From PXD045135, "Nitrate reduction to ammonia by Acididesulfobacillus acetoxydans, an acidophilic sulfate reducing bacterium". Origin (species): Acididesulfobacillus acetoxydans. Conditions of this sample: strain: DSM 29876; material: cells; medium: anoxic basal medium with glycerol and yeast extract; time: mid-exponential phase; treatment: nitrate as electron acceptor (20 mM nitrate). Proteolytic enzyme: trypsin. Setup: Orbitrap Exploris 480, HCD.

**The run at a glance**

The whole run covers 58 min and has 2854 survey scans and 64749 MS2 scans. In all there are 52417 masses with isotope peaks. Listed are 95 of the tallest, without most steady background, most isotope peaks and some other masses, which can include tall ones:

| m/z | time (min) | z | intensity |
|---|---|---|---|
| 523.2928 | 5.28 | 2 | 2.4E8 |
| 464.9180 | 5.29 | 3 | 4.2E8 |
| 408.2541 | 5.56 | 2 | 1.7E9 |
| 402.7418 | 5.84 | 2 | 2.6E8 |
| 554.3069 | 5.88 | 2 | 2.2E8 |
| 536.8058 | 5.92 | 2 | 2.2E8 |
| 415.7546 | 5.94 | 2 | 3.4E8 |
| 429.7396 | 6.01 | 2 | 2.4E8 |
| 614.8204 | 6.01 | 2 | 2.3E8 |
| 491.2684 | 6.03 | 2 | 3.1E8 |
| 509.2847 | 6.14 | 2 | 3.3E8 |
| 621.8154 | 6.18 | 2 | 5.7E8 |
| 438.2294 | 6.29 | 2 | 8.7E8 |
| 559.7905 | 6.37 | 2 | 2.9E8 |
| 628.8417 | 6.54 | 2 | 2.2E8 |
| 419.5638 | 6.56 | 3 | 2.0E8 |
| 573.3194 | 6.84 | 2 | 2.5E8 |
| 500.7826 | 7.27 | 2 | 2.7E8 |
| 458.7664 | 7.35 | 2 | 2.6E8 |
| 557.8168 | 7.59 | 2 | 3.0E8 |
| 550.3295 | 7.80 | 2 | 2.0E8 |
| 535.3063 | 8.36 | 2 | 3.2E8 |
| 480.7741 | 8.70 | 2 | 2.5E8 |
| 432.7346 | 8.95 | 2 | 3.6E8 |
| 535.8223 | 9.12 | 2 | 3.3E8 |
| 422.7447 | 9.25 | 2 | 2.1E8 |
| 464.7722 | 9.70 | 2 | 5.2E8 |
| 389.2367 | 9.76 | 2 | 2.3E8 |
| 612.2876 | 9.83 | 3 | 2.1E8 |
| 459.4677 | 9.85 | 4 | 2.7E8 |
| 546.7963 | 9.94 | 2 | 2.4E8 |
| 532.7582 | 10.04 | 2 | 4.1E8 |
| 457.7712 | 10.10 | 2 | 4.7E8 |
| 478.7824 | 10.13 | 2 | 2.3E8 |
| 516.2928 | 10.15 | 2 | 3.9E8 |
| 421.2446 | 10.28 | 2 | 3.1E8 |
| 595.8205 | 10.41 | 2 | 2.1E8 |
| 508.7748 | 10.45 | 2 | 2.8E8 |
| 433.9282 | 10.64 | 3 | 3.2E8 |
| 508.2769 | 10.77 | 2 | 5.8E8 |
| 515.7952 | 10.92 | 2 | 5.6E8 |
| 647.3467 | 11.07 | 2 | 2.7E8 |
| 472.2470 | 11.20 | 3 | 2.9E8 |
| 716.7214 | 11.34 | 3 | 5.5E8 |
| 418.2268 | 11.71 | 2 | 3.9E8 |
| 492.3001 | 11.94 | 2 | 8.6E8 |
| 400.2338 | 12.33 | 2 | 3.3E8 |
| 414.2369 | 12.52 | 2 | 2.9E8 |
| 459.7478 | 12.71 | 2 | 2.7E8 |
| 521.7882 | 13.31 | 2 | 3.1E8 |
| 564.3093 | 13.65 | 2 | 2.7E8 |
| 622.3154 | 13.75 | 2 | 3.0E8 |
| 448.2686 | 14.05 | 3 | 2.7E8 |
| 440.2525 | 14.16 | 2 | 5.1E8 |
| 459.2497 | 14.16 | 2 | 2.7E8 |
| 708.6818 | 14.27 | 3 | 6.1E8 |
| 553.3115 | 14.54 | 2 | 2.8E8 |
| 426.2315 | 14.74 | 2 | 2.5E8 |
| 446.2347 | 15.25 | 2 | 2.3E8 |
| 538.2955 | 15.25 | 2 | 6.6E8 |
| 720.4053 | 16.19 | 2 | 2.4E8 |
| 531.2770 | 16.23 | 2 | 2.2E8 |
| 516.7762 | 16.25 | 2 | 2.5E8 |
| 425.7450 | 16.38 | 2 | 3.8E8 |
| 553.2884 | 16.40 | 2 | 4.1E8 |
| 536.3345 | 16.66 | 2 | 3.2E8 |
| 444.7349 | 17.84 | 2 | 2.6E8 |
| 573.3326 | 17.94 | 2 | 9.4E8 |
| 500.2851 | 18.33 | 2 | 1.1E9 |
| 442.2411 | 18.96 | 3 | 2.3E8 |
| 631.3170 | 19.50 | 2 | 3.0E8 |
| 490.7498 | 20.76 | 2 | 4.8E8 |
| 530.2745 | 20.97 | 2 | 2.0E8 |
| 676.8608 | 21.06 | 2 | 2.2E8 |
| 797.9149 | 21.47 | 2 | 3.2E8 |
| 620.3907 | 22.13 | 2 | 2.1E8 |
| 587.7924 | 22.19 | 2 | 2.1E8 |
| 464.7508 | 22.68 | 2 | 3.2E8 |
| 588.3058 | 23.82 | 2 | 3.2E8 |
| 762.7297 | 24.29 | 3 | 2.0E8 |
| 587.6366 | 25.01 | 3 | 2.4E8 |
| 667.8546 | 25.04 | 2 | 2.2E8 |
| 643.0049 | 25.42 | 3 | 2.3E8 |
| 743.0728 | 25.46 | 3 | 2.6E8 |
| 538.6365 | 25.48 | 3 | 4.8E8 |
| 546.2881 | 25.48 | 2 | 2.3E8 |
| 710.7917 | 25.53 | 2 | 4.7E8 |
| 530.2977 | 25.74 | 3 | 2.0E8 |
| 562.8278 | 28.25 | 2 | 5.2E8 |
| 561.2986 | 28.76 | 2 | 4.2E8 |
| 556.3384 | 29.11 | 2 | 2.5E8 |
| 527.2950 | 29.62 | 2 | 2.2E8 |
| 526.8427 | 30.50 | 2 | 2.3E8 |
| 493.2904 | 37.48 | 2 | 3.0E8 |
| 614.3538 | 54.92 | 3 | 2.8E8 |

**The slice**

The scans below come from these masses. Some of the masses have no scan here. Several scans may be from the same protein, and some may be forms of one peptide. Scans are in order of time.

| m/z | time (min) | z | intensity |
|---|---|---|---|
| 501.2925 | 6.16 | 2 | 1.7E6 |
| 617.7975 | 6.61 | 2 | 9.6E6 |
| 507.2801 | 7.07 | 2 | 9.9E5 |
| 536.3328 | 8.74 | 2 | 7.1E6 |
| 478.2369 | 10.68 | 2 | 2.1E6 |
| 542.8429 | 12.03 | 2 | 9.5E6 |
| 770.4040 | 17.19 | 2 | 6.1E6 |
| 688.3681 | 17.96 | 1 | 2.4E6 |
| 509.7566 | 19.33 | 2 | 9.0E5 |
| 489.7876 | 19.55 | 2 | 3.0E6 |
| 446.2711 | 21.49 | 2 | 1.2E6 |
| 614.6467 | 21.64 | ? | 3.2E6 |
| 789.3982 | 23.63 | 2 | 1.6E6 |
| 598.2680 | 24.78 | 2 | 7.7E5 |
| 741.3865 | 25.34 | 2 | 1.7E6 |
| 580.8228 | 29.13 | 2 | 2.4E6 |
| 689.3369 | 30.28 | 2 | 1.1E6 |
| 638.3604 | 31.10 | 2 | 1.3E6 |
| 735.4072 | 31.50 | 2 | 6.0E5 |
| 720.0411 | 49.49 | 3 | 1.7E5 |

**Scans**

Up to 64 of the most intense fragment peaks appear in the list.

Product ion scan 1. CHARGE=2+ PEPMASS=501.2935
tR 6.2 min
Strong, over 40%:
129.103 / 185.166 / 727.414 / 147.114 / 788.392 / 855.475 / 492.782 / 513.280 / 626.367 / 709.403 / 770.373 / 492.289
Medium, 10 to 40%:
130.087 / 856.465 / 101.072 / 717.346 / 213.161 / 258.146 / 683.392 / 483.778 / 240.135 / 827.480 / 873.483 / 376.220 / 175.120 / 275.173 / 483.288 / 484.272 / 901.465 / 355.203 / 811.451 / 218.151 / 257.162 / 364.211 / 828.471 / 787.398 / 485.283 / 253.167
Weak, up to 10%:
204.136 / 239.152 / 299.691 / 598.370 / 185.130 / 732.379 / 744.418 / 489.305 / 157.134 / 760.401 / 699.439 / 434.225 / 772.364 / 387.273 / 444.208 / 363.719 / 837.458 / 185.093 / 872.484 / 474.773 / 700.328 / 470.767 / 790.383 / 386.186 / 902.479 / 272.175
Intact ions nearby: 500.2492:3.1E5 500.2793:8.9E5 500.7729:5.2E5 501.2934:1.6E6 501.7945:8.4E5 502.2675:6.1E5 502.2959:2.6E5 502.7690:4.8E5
Best hit: LRNELTQK
Estimated probability: 0.98
Not ruled out: nothing close
Peaks accounted for: 129.103 = y1-H2O, 727.414 = b6, 147.114 = y1, 855.475 = b7, 492.782 = p-NH3++, 513.280 = b4, 626.367 = b5, 709.403 = b6-H2O, 492.289 = p-H2O++, 130.087 = y1-NH3, 101.072 = immonium Q, 258.146 = y2-NH3, 827.480 = a7, 376.220 = y3, 275.173 = y2, 355.203 = b6-H2O++, 257.162 = y2-H2O, 364.211 = b6++, 485.283 = a4, 253.167 = b2-NH3, 598.370 = a5, 489.305 = y4, 837.458 = b7-H2O

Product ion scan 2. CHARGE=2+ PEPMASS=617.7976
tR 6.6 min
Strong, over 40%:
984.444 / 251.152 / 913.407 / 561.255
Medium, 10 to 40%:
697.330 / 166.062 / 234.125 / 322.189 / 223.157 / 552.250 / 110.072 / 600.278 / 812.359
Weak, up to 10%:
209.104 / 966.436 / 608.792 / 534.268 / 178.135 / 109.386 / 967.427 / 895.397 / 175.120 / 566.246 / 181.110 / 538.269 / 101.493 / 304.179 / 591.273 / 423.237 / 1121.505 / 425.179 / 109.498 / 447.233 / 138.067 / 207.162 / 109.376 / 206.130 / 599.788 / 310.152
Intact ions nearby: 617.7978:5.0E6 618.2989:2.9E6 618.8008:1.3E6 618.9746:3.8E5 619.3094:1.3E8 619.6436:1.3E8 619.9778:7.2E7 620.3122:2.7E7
Best hit: LHATDYSNASR
Estimated probability: 0.99
Not ruled out: nothing close
Peaks accounted for: 984.444 = y9, 251.152 = b2, 913.407 = y8, 561.255 = y10++, 697.330 = y6, 322.189 = b3, 223.157 = a2, 552.250 = y10-H2O++, 110.072 = immonium H, 812.359 = y7, 209.104 = int HA, 966.436 = y9-H2O, 608.792 = p-H2O++, 534.268 = y5, 895.397 = y8-H2O, 175.120 = y1, 181.110 = int HA-CO, 538.269 = b5, 304.179 = b3-H2O, 423.237 = b4, 1121.505 = y10, 425.179 = int HATD, 447.233 = y4, 310.152 = int HAT

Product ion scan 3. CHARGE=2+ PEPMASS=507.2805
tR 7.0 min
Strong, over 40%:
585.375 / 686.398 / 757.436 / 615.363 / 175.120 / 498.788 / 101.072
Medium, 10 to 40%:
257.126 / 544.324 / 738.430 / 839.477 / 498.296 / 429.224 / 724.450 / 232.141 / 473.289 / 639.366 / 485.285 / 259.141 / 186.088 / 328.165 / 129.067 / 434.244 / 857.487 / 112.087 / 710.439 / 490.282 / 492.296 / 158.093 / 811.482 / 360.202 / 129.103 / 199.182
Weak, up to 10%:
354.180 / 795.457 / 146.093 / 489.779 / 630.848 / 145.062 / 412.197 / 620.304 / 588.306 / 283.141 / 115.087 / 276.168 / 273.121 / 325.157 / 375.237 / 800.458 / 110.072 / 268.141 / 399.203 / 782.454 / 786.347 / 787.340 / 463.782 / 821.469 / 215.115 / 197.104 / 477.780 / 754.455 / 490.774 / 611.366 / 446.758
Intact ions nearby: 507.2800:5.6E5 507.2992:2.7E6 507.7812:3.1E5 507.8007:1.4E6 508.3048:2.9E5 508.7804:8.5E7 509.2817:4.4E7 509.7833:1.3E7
Best hit: AGQAAAAIQGR
Estimated probability: 0.99
Not ruled out: nothing close
Peaks accounted for: 686.398 = y7, 757.436 = y8, 615.363 = y6, 175.120 = y1, 101.072 = a2, 257.126 = b3, 544.324 = y5, 232.141 = y2, 473.289 = y4, 186.088 = int GQ, 328.165 = b4, 129.067 = b2, 112.087 = immonium R-NH3, 158.093 = y1-NH3, 360.202 = y3, 399.203 = b5, 215.115 = y2-NH3

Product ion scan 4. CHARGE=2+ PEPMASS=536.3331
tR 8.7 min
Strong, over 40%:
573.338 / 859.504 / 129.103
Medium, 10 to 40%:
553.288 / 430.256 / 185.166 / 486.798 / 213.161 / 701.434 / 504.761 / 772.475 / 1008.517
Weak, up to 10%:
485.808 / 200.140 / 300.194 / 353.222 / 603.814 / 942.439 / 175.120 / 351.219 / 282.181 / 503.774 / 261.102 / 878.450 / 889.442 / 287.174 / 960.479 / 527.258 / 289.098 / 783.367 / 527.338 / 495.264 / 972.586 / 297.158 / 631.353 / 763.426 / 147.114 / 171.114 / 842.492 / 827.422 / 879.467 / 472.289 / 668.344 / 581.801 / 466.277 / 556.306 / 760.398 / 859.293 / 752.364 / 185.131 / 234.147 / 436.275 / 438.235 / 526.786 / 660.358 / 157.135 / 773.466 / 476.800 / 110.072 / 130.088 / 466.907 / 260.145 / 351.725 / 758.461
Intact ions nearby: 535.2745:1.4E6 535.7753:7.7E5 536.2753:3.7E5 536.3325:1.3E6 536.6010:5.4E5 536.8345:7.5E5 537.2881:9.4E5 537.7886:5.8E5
Best hit: VLSAKPLSRT
Estimated probability: 0.99
Not ruled out: nothing close
Peaks accounted for: 573.338 = y5, 859.504 = y8, 430.256 = y8++, 185.166 = a2, 486.798 = y9++, 213.161 = b2, 701.434 = y6, 772.475 = y7, 200.140 = int AK, 300.194 = b3, 353.222 = b4-H2O, 351.219 = y6++, 282.181 = b3-H2O, 287.174 = y5++, 972.586 = y9, 556.306 = y5-NH3, 476.800 = b9++
Further peaks fit a co-eluting peptide: IAEESIQQR, charge 2, m/z 537.29; its peaks: 175.120 = y1, 185.131 = b2, 631.353 = y5, 760.398 = y6, 889.442 = y7, 960.479 = y8

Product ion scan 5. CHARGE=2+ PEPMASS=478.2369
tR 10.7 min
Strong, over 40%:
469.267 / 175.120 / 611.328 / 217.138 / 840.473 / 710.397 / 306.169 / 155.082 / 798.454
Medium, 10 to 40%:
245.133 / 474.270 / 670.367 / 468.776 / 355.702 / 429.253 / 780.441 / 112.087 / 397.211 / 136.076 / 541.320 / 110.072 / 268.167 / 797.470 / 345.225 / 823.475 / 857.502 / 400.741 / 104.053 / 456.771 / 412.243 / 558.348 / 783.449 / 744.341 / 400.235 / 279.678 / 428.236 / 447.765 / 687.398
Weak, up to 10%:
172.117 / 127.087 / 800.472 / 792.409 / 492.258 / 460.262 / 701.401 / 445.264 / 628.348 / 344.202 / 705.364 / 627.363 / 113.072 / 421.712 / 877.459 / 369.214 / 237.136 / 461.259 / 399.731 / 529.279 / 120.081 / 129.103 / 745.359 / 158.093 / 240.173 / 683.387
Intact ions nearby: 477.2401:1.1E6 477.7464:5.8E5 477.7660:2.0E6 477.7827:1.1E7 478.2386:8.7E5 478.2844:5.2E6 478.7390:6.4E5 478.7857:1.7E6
Best hit: YSNVYGPR
Estimated probability: 0.90
Not ruled out: nothing close
Peaks accounted for: 175.120 = y1, 112.087 = immonium R-NH3, 136.076 = immonium Y, 792.409 = y7, 492.258 = y4, 705.364 = y6, 158.093 = y1-NH3
Further peaks fit a co-eluting peptide: MLVHEGLR, charge 2, m/z 477.76; its peaks: 245.133 = b2, 344.202 = b3, 345.225 = y3, 474.270 = y4, 611.328 = y5, 710.397 = y6, 823.475 = y7

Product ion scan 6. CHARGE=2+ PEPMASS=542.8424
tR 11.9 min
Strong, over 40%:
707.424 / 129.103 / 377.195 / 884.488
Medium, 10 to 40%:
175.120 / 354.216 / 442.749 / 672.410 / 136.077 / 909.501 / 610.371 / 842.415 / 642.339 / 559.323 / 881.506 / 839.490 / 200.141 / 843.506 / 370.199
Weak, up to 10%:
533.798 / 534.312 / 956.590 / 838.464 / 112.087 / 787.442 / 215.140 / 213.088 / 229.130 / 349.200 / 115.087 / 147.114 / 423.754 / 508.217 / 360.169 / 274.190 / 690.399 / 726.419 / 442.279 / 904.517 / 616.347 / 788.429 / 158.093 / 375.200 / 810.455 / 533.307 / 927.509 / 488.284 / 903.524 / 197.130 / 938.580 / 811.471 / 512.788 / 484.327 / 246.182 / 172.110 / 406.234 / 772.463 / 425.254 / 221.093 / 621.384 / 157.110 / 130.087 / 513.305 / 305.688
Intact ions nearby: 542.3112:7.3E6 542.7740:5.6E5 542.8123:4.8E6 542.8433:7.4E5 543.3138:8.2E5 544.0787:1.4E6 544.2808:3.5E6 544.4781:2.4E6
Best hit: KLANGEILVK
Estimated probability: 0.90
Not ruled out: nothing close
Peaks accounted for: 129.103 = y1-H2O, 839.490 = b8, 843.506 = y8, 956.590 = y9, 147.114 = y1, 726.419 = b7, 938.580 = b9, 246.182 = y2, 772.463 = y7, 130.087 = y1-NH3
Further peaks fit a co-eluting peptide: AKPDLGVEVR, charge 2, m/z 542.31; its peaks: 175.120 = y1, 200.141 = b2, 274.190 = y2, 559.323 = y5, 672.410 = y6, 787.442 = y7, 884.488 = y8

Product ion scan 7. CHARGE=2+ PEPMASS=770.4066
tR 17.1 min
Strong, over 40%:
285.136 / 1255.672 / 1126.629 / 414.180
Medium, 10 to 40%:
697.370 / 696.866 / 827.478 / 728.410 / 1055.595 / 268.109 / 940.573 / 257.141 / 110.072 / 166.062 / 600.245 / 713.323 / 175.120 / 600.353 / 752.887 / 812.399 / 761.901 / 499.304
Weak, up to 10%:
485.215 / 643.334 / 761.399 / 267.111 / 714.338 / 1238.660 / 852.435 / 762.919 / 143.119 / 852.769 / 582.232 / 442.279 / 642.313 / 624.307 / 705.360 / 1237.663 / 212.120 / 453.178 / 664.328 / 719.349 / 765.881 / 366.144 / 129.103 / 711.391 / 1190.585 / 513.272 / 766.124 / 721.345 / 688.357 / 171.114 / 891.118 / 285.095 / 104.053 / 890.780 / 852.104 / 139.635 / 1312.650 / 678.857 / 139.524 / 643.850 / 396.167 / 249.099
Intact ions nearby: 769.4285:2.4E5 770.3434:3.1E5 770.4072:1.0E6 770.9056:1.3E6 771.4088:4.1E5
Best hit: FHEADLVQTGPAVR
Estimated probability: 0.99
Not ruled out: nothing close
Peaks accounted for: 285.136 = b2, 1255.672 = y12, 1126.629 = y11, 414.180 = b3, 697.370 = y13++ M+1, 696.866 = y13++, 827.478 = y8, 728.410 = y7, 1055.595 = y10, 257.141 = a2, 110.072 = immonium H, 600.245 = b5, 713.323 = b6, 175.120 = y1, 600.353 = y6, 812.399 = b7, 761.901 = p-H2O++ M+1, 499.304 = y5, 485.215 = b4, 761.399 = p-H2O++, 267.111 = int HE, 1238.660 = y12-H2O M+1, 143.119 = int AV-CO, 582.232 = b5-H2O, 442.279 = y4, 1237.663 = y12-H2O, 453.178 = int HEAD, 688.357 = y13-NH3++, 171.114 = int AV, 396.167 = b3-H2O, 249.099 = int HE-H2O

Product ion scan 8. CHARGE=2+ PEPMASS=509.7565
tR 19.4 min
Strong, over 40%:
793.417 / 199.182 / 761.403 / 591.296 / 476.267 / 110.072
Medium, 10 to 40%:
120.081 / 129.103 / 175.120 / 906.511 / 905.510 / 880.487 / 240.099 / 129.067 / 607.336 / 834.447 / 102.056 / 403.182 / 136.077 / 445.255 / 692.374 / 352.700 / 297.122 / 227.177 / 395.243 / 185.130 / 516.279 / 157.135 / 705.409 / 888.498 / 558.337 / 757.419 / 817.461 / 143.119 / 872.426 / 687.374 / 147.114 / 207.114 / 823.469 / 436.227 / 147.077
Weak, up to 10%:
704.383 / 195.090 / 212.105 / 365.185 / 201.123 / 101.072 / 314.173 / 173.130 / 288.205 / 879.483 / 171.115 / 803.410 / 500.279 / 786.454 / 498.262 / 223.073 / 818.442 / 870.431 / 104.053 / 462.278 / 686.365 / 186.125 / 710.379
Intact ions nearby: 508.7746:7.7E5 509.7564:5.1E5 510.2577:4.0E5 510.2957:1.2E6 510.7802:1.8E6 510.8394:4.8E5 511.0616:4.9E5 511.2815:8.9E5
Best hit: EQGLDGMIR
Estimated probability: 0.99
Not ruled out: nothing close
Peaks accounted for: 761.403 = y7, 591.296 = y5, 476.267 = y4, 175.120 = y1, 240.099 = b2-H2O, 102.056 = a1, 297.122 = b3-H2O, 436.227 = y8-H2O++, 704.383 = y6, 101.072 = immonium Q, 288.205 = y2, 104.053 = immonium M, 686.365 = y6-H2O

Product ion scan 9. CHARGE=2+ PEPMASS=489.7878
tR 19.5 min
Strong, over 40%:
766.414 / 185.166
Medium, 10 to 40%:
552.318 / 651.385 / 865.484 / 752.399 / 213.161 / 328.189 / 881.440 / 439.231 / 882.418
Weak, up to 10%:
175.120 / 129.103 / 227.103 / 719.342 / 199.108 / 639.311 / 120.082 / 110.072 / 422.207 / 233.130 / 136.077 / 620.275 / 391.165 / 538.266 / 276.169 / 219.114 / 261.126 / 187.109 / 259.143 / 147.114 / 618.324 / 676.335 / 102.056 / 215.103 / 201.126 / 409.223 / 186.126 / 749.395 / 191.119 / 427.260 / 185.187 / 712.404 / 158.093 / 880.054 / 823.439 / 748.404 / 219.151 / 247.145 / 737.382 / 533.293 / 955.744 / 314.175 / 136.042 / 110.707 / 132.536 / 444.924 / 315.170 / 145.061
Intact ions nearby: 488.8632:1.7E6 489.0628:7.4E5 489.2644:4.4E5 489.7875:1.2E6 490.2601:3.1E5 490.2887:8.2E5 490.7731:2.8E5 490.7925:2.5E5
Best hit: IVDVIYTR
Estimated probability: 0.99
Not ruled out: nothing close
Peaks accounted for: 766.414 = y6, 185.166 = a2, 552.318 = y4, 651.385 = y5, 865.484 = y7, 213.161 = b2, 328.189 = b3, 439.231 = y3, 175.120 = y1, 422.207 = y3-NH3, 136.077 = immonium Y, 276.169 = y2, 187.109 = int VD-CO, 259.143 = y2-NH3, 215.103 = int VD, 749.395 = y6-NH3, 427.260 = b4, 158.093 = y1-NH3, 748.404 = y6-H2O, 314.175 = int VDV

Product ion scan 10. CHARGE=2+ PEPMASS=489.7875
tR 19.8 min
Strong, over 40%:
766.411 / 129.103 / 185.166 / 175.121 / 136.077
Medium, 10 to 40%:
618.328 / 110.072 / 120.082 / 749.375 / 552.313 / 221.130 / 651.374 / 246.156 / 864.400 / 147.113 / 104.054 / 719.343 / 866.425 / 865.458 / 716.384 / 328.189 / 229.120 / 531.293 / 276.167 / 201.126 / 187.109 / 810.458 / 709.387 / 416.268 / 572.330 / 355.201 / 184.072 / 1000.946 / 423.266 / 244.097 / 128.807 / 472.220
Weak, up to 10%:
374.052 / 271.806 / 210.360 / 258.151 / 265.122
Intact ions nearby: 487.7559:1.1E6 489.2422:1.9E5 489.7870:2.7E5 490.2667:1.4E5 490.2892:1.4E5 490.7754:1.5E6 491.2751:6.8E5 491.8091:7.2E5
The same precursor as scan 9 and at about the same time. Recurring here: scan 9's b3, y1, y2, y4, y5 and y6.
Best hit: IVDVIYTR
Estimated probability: 0.98
Not ruled out: nothing close
Peaks accounted for: 766.411 = y6, 185.166 = a2, 175.121 = y1, 136.077 = immonium Y, 749.375 = y6-NH3, 552.313 = y4, 651.374 = y5, 328.189 = b3, 276.167 = y2, 258.151 = y2-H2O

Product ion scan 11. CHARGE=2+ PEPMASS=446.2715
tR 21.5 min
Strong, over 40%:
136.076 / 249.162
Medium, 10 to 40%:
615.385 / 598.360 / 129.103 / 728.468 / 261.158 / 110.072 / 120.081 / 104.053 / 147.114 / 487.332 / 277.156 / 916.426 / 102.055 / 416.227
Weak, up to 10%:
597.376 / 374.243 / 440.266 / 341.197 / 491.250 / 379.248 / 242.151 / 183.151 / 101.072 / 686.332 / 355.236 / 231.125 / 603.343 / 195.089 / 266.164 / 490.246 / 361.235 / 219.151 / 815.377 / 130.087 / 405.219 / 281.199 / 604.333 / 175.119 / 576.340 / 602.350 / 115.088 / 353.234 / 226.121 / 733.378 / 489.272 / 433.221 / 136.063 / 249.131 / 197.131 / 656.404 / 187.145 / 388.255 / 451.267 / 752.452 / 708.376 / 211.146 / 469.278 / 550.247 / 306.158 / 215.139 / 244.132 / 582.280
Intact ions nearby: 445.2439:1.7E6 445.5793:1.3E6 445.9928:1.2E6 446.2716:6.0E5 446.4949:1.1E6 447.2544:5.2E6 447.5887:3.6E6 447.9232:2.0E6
Best hit: YLQLLNK
Estimated probability: 0.99
Not ruled out: nothing close
Peaks accounted for: 136.076 = immonium Y, 249.162 = a2, 615.385 = y5, 598.360 = y5-NH3, 129.103 = y1-H2O, 728.468 = y6, 261.158 = y2, 147.114 = y1, 487.332 = y4, 277.156 = b2, 374.243 = y3, 242.151 = int LQ, 101.072 = immonium Q, 355.236 = int LQL, 130.087 = y1-NH3, 405.219 = b3, 469.278 = int QLLN, 244.132 = y2-NH3
Further peaks fit a co-eluting peptide: KHIPIYLTEDMVGHK, charge 4, m/z 445.99; its peaks: 266.164 = b2, 341.197 = y3, 379.248 = b3, 440.266 = y4, 686.332 = y6, 752.452 = b6, 815.377 = y7, 916.426 = y8

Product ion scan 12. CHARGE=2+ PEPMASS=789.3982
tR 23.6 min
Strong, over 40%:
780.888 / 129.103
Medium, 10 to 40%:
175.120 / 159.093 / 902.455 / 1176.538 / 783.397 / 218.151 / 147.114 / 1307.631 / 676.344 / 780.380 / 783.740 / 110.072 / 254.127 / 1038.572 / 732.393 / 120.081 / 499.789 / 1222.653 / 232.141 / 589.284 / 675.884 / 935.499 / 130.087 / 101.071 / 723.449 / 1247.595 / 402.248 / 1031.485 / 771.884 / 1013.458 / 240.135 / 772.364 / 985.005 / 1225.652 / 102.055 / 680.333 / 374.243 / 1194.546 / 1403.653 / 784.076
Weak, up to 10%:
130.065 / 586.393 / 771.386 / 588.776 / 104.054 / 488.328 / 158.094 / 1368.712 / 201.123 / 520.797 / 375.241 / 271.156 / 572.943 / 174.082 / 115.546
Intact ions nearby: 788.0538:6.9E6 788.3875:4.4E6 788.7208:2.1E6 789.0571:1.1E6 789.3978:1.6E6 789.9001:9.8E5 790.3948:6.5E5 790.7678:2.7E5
Best hit: NRLYEGWQEAVGR
Estimated probability: 0.99
Not ruled out: nothing close
Peaks accounted for: 780.888 = p-NH3++, 175.120 = y1, 159.093 = immonium W, 902.455 = y8, 1176.538 = b9, 1307.631 = y11, 676.344 = b5, 780.380 = p-H2O++, 254.127 = b2-NH3, 232.141 = y2, 101.071 = immonium Q, 1247.595 = b10, 402.248 = y4, 1031.485 = y9, 102.055 = immonium E, 1194.546 = y10, 1403.653 = b12, 588.776 = b9++, 158.094 = y1-NH3, 271.156 = b2

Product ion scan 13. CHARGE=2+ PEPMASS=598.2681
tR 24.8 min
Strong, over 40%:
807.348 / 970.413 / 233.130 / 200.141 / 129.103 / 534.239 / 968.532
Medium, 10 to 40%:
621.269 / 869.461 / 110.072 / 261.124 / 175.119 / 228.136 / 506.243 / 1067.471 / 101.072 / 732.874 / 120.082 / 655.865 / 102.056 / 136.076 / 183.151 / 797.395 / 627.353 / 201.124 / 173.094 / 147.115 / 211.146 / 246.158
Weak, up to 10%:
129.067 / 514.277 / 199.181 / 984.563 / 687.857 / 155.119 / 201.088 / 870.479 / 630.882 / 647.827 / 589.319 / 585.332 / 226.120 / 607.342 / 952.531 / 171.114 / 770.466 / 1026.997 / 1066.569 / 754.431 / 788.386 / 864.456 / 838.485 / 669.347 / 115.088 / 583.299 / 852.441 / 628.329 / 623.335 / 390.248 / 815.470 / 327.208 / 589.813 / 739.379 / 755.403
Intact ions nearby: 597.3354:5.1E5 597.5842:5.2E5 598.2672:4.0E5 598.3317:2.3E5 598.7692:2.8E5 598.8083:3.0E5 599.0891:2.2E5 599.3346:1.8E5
Best hit: GAPYWDMEAR
Estimated probability: 0.99
Not ruled out: nothing close
Peaks accounted for: 807.348 = y6, 970.413 = y7, 534.239 = y8++, 621.269 = y5, 175.119 = y1, 506.243 = y4, 1067.471 = y8, 101.072 = a2, 102.056 = immonium E, 136.076 = immonium Y, 246.158 = y2, 129.067 = b2, 226.120 = b3

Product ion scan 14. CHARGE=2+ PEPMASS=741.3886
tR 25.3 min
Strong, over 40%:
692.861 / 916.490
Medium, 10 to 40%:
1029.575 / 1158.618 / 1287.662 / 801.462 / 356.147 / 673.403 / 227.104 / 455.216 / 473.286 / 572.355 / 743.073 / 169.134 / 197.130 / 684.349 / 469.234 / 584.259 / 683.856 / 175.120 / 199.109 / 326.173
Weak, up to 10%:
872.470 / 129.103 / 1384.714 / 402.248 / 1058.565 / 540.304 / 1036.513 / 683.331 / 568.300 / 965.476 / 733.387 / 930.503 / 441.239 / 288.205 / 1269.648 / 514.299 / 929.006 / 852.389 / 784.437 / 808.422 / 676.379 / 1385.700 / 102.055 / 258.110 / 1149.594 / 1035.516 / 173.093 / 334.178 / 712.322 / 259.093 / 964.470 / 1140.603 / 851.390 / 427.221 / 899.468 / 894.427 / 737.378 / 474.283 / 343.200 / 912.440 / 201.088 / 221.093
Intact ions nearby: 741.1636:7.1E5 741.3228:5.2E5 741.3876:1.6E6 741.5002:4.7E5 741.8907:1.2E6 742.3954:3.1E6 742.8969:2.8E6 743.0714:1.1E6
Best hit: GYILALDQGTTSSR
Estimated probability: 0.90
Not ruled out: nothing close
Peaks accounted for: 175.120 = y1, 1035.516 = y10, 334.178 = b3, 964.470 = y9, 851.390 = y8, 221.093 = b2

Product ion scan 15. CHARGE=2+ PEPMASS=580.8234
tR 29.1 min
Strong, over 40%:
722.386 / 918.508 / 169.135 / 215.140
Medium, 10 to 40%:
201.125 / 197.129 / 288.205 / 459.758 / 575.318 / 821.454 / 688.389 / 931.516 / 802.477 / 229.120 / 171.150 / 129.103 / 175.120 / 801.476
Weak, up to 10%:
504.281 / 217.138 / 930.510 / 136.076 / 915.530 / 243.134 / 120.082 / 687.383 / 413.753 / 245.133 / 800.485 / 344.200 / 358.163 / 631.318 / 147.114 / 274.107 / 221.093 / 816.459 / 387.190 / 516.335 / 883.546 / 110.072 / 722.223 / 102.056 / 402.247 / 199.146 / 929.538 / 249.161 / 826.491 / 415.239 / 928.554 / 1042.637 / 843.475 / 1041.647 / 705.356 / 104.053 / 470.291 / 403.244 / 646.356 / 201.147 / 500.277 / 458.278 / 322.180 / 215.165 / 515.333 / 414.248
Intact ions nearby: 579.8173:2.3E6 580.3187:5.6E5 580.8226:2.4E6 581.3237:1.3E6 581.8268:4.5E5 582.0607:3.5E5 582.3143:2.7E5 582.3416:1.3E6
Best hit: EIPVFATDLR
Estimated probability: 0.99
Not ruled out: nothing close
Peaks accounted for: 722.386 = y6, 918.508 = y8, 169.135 = int PV-CO, 215.140 = a2, 197.129 = int PV, 288.205 = y2, 459.758 = y8++, 575.318 = y5, 821.454 = y7, 175.120 = y1, 504.281 = y4, 243.134 = b2, 120.082 = immonium F, 344.200 = int PVF, 102.056 = a1, 415.239 = int PVFA, 705.356 = y6-NH3, 322.180 = b3-H2O
Further peaks fit a co-eluting peptide: DIELGDLVQR, charge 2, m/z 579.31; its peaks: 229.120 = b2, 358.163 = b3, 402.247 = y3, 515.333 = y4, 687.383 = y6

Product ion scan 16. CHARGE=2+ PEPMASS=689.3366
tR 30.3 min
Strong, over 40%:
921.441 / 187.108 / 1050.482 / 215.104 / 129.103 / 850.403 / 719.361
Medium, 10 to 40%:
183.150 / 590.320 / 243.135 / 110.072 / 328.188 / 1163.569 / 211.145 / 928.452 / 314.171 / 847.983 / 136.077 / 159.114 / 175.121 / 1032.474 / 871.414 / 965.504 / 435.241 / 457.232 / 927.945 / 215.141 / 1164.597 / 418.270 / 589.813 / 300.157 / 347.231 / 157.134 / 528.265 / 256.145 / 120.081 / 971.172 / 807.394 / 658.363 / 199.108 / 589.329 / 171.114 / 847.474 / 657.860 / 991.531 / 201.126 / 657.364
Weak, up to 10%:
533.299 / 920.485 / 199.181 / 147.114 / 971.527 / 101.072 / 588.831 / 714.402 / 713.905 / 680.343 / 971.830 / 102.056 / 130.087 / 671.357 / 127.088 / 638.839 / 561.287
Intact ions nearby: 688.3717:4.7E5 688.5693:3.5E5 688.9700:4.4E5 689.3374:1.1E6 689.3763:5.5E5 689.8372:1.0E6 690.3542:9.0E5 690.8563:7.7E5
Best hit: DVLEAMEGDASLK
Estimated probability: 0.99
Not ruled out: nothing close
Peaks accounted for: 921.441 = y9, 187.108 = a2, 1050.482 = y10, 215.104 = b2, 129.103 = y1-H2O, 850.403 = y8, 719.361 = y7, 590.320 = y6, 243.135 = int LE, 328.188 = b3, 1163.569 = y11, 314.171 = int LEA, 1032.474 = y10-H2O, 457.232 = b4, 215.141 = int LE-CO, 418.270 = y4, 347.231 = y3, 528.265 = b5, 201.126 = int SL, 533.299 = y5, 147.114 = y1, 102.056 = immonium E, 130.087 = y1-NH3

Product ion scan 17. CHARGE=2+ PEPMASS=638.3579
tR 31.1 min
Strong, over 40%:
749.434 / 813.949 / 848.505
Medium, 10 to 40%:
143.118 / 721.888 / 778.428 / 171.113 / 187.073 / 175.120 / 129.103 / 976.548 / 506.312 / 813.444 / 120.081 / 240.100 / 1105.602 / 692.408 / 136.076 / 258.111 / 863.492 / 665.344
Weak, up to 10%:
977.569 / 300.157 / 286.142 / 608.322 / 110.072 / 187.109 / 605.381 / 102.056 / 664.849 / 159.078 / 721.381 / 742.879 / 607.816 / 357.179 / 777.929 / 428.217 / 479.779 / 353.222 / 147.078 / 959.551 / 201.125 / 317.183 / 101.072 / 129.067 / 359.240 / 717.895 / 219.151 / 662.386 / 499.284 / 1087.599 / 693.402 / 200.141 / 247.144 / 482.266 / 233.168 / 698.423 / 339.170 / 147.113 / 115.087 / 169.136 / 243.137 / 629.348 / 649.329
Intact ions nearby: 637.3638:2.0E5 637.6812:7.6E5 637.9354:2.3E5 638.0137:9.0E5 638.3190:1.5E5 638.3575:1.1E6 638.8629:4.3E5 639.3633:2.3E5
Best hit: GIEQVGSVFALR
Estimated probability: 0.99
Not ruled out: nothing close
Peaks accounted for: 749.434 = y7, 848.505 = y8, 143.118 = a2, 171.113 = b2, 175.120 = y1, 976.548 = y9, 506.312 = y4, 120.081 = immonium F, 240.100 = int EQ-H2O, 1105.602 = y10, 692.408 = y6, 258.111 = int EQ, 300.157 = b3, 187.109 = int SV, 605.381 = y5, 102.056 = immonium E, 357.179 = int EQV, 428.217 = b4, 479.779 = y9-H2O++, 101.072 = immonium Q, 359.240 = y3, 219.151 = int VF-CO, 1087.599 = y10-H2O, 247.144 = int VF, 339.170 = int EQV-H2O, 243.137 = int IE, 629.348 = p-H2O++

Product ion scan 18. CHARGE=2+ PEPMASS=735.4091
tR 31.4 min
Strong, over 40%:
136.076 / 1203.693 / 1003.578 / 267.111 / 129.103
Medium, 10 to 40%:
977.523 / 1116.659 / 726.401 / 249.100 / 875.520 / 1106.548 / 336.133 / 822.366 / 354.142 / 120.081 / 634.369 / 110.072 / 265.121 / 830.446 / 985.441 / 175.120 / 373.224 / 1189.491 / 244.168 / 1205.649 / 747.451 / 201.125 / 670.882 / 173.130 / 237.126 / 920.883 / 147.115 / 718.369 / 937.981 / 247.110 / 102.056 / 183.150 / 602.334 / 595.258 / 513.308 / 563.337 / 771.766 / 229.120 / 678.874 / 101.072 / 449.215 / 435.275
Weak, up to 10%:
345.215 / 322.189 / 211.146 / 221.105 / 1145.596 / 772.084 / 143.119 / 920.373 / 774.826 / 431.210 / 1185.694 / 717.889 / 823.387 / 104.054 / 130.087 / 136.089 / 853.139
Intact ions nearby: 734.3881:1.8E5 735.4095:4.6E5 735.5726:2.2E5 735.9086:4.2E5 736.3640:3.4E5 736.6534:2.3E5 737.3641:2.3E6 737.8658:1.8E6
Best hit: EHSIQQLAQLFR
Estimated probability: 0.90
Not ruled out: nothing close
Peaks accounted for: 1203.693 = y10, 1003.578 = y8, 267.111 = b2, 1116.659 = y9, 726.401 = p-H2O++, 249.100 = b2-H2O, 875.520 = y7, 336.133 = b3-H2O, 354.142 = b3, 120.081 = immonium F, 634.369 = y5, 110.072 = immonium H, 175.120 = y1, 747.451 = y6, 201.125 = int SI, 670.882 = y11++, 173.130 = int SI-CO, 102.056 = a1, 563.337 = y4, 101.072 = immonium Q, 449.215 = b4-H2O, 435.275 = y3, 322.189 = y2, 1185.694 = y10-H2O

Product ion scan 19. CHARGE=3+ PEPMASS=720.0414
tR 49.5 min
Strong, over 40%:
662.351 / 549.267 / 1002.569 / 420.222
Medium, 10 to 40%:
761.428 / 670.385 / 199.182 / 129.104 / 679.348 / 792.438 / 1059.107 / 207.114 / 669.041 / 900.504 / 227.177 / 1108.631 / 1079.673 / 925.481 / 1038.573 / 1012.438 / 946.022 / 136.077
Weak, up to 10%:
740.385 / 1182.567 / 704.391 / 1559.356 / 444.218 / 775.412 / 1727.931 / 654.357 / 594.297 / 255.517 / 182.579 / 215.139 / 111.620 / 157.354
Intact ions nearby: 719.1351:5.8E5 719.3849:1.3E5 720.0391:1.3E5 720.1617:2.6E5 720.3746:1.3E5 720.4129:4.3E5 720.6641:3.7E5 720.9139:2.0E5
Best hit: GHSLGNLLLAGLTDMAGDFQK
Estimated probability: 0.90
Not ruled out: nothing close
Peaks accounted for: 129.104 = y1-H2O, 679.348 = b7, 792.438 = b8, 1012.438 = y9, 740.385 = y14++, 1182.567 = y11, 775.412 = b8-NH3, 594.297 = y5
Further peaks fit a co-eluting peptide: ILAEKDPAKLPWKELGVDIVIESTGR, charge 4, m/z 720.16; its peaks: 227.177 = b2, 420.222 = y4, 549.267 = y5, 662.351 = y6, 670.385 = b6

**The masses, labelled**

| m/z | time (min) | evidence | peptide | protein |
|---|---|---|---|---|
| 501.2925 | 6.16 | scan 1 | LRNELTQK | Helicase domain/SNF2 protein (A0A8S0Y2I5) |
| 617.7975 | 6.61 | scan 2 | LHATDYSNASR | glpK |
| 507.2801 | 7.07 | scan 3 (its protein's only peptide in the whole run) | AGQAAAAIQGR | ATPase associated with various cellular activities AAA 3 (A0A8S0W2T7) (rests on one peptide) |
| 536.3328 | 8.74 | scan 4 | VLSAKPLSRT | glpK |
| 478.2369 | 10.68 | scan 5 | YSNVYGPR | NAD dependent epimerase/dehydratase family (A0A8S0W423) |
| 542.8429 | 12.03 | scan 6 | KLANGEILVK | Multimeric flavodoxin WrbA (A0A8S0W8M1) |
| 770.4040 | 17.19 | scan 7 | FHEADLVQTGPAVR | Putative gluconeogenesis factor (A0A8S0W6B2) |
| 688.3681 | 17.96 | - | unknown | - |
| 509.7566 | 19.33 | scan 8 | EQGLDGMIR | glpK |
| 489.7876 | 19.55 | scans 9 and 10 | IVDVIYTR | Putative gluconeogenesis factor (A0A8S0W6B2) |
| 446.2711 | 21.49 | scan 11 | YLQLLNK | Helicase domain/SNF2 protein (A0A8S0Y2I5) |
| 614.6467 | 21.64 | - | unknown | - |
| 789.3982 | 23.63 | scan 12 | NRLYEGWQEAVGR | glpK |
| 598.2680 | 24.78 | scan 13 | GAPYWDMEAR | glpK |
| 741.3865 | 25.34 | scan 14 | GYILALDQGTTSSR | glpK |
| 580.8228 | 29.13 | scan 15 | EIPVFATDLR | NAD dependent epimerase/dehydratase family (A0A8S0W423) |
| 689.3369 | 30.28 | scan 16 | DVLEAMEGDASLK | glpK |
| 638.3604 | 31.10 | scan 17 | GIEQVGSVFALR | Putative gluconeogenesis factor (A0A8S0W6B2) |
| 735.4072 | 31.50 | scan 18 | EHSIQQLAQLFR | NAD dependent epimerase/dehydratase family (A0A8S0W423) |
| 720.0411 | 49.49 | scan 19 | GHSLGNLLLAGLTDMAGDFQK | Putative gluconeogenesis factor (A0A8S0W6B2) |

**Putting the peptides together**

- Scans 1 and 11: 2 peptides of Helicase domain/SNF2 protein (DEACI_1508, A0A8S0Y2I5). These scans cover residues 94-101 and 385-391 of its 1078 residues.
- Scans 2, 4, 8, 12, 13, 14 and 16: 7 peptides of Glycerol kinase (glpK, A0A8S0WKX7). These scans cover residues 4-17, 117-125, 178-188, 351-360, 389-401 and 479-501 of its 501 residues.
- Scans 5, 15 and 18: 3 peptides of NAD dependent epimerase/dehydratase family (DEACI_2861, A0A8S0W423). These scans cover residues 45-54, 171-178 and 241-252 of its 320 residues.
- Scans 7, 9, 10, 17 and 19: 4 peptides of Putative gluconeogenesis factor (DEACI_0316, A0A8S0W6B2). These scans cover residues 107-114, 203-235 and 402-415 of its 455 residues.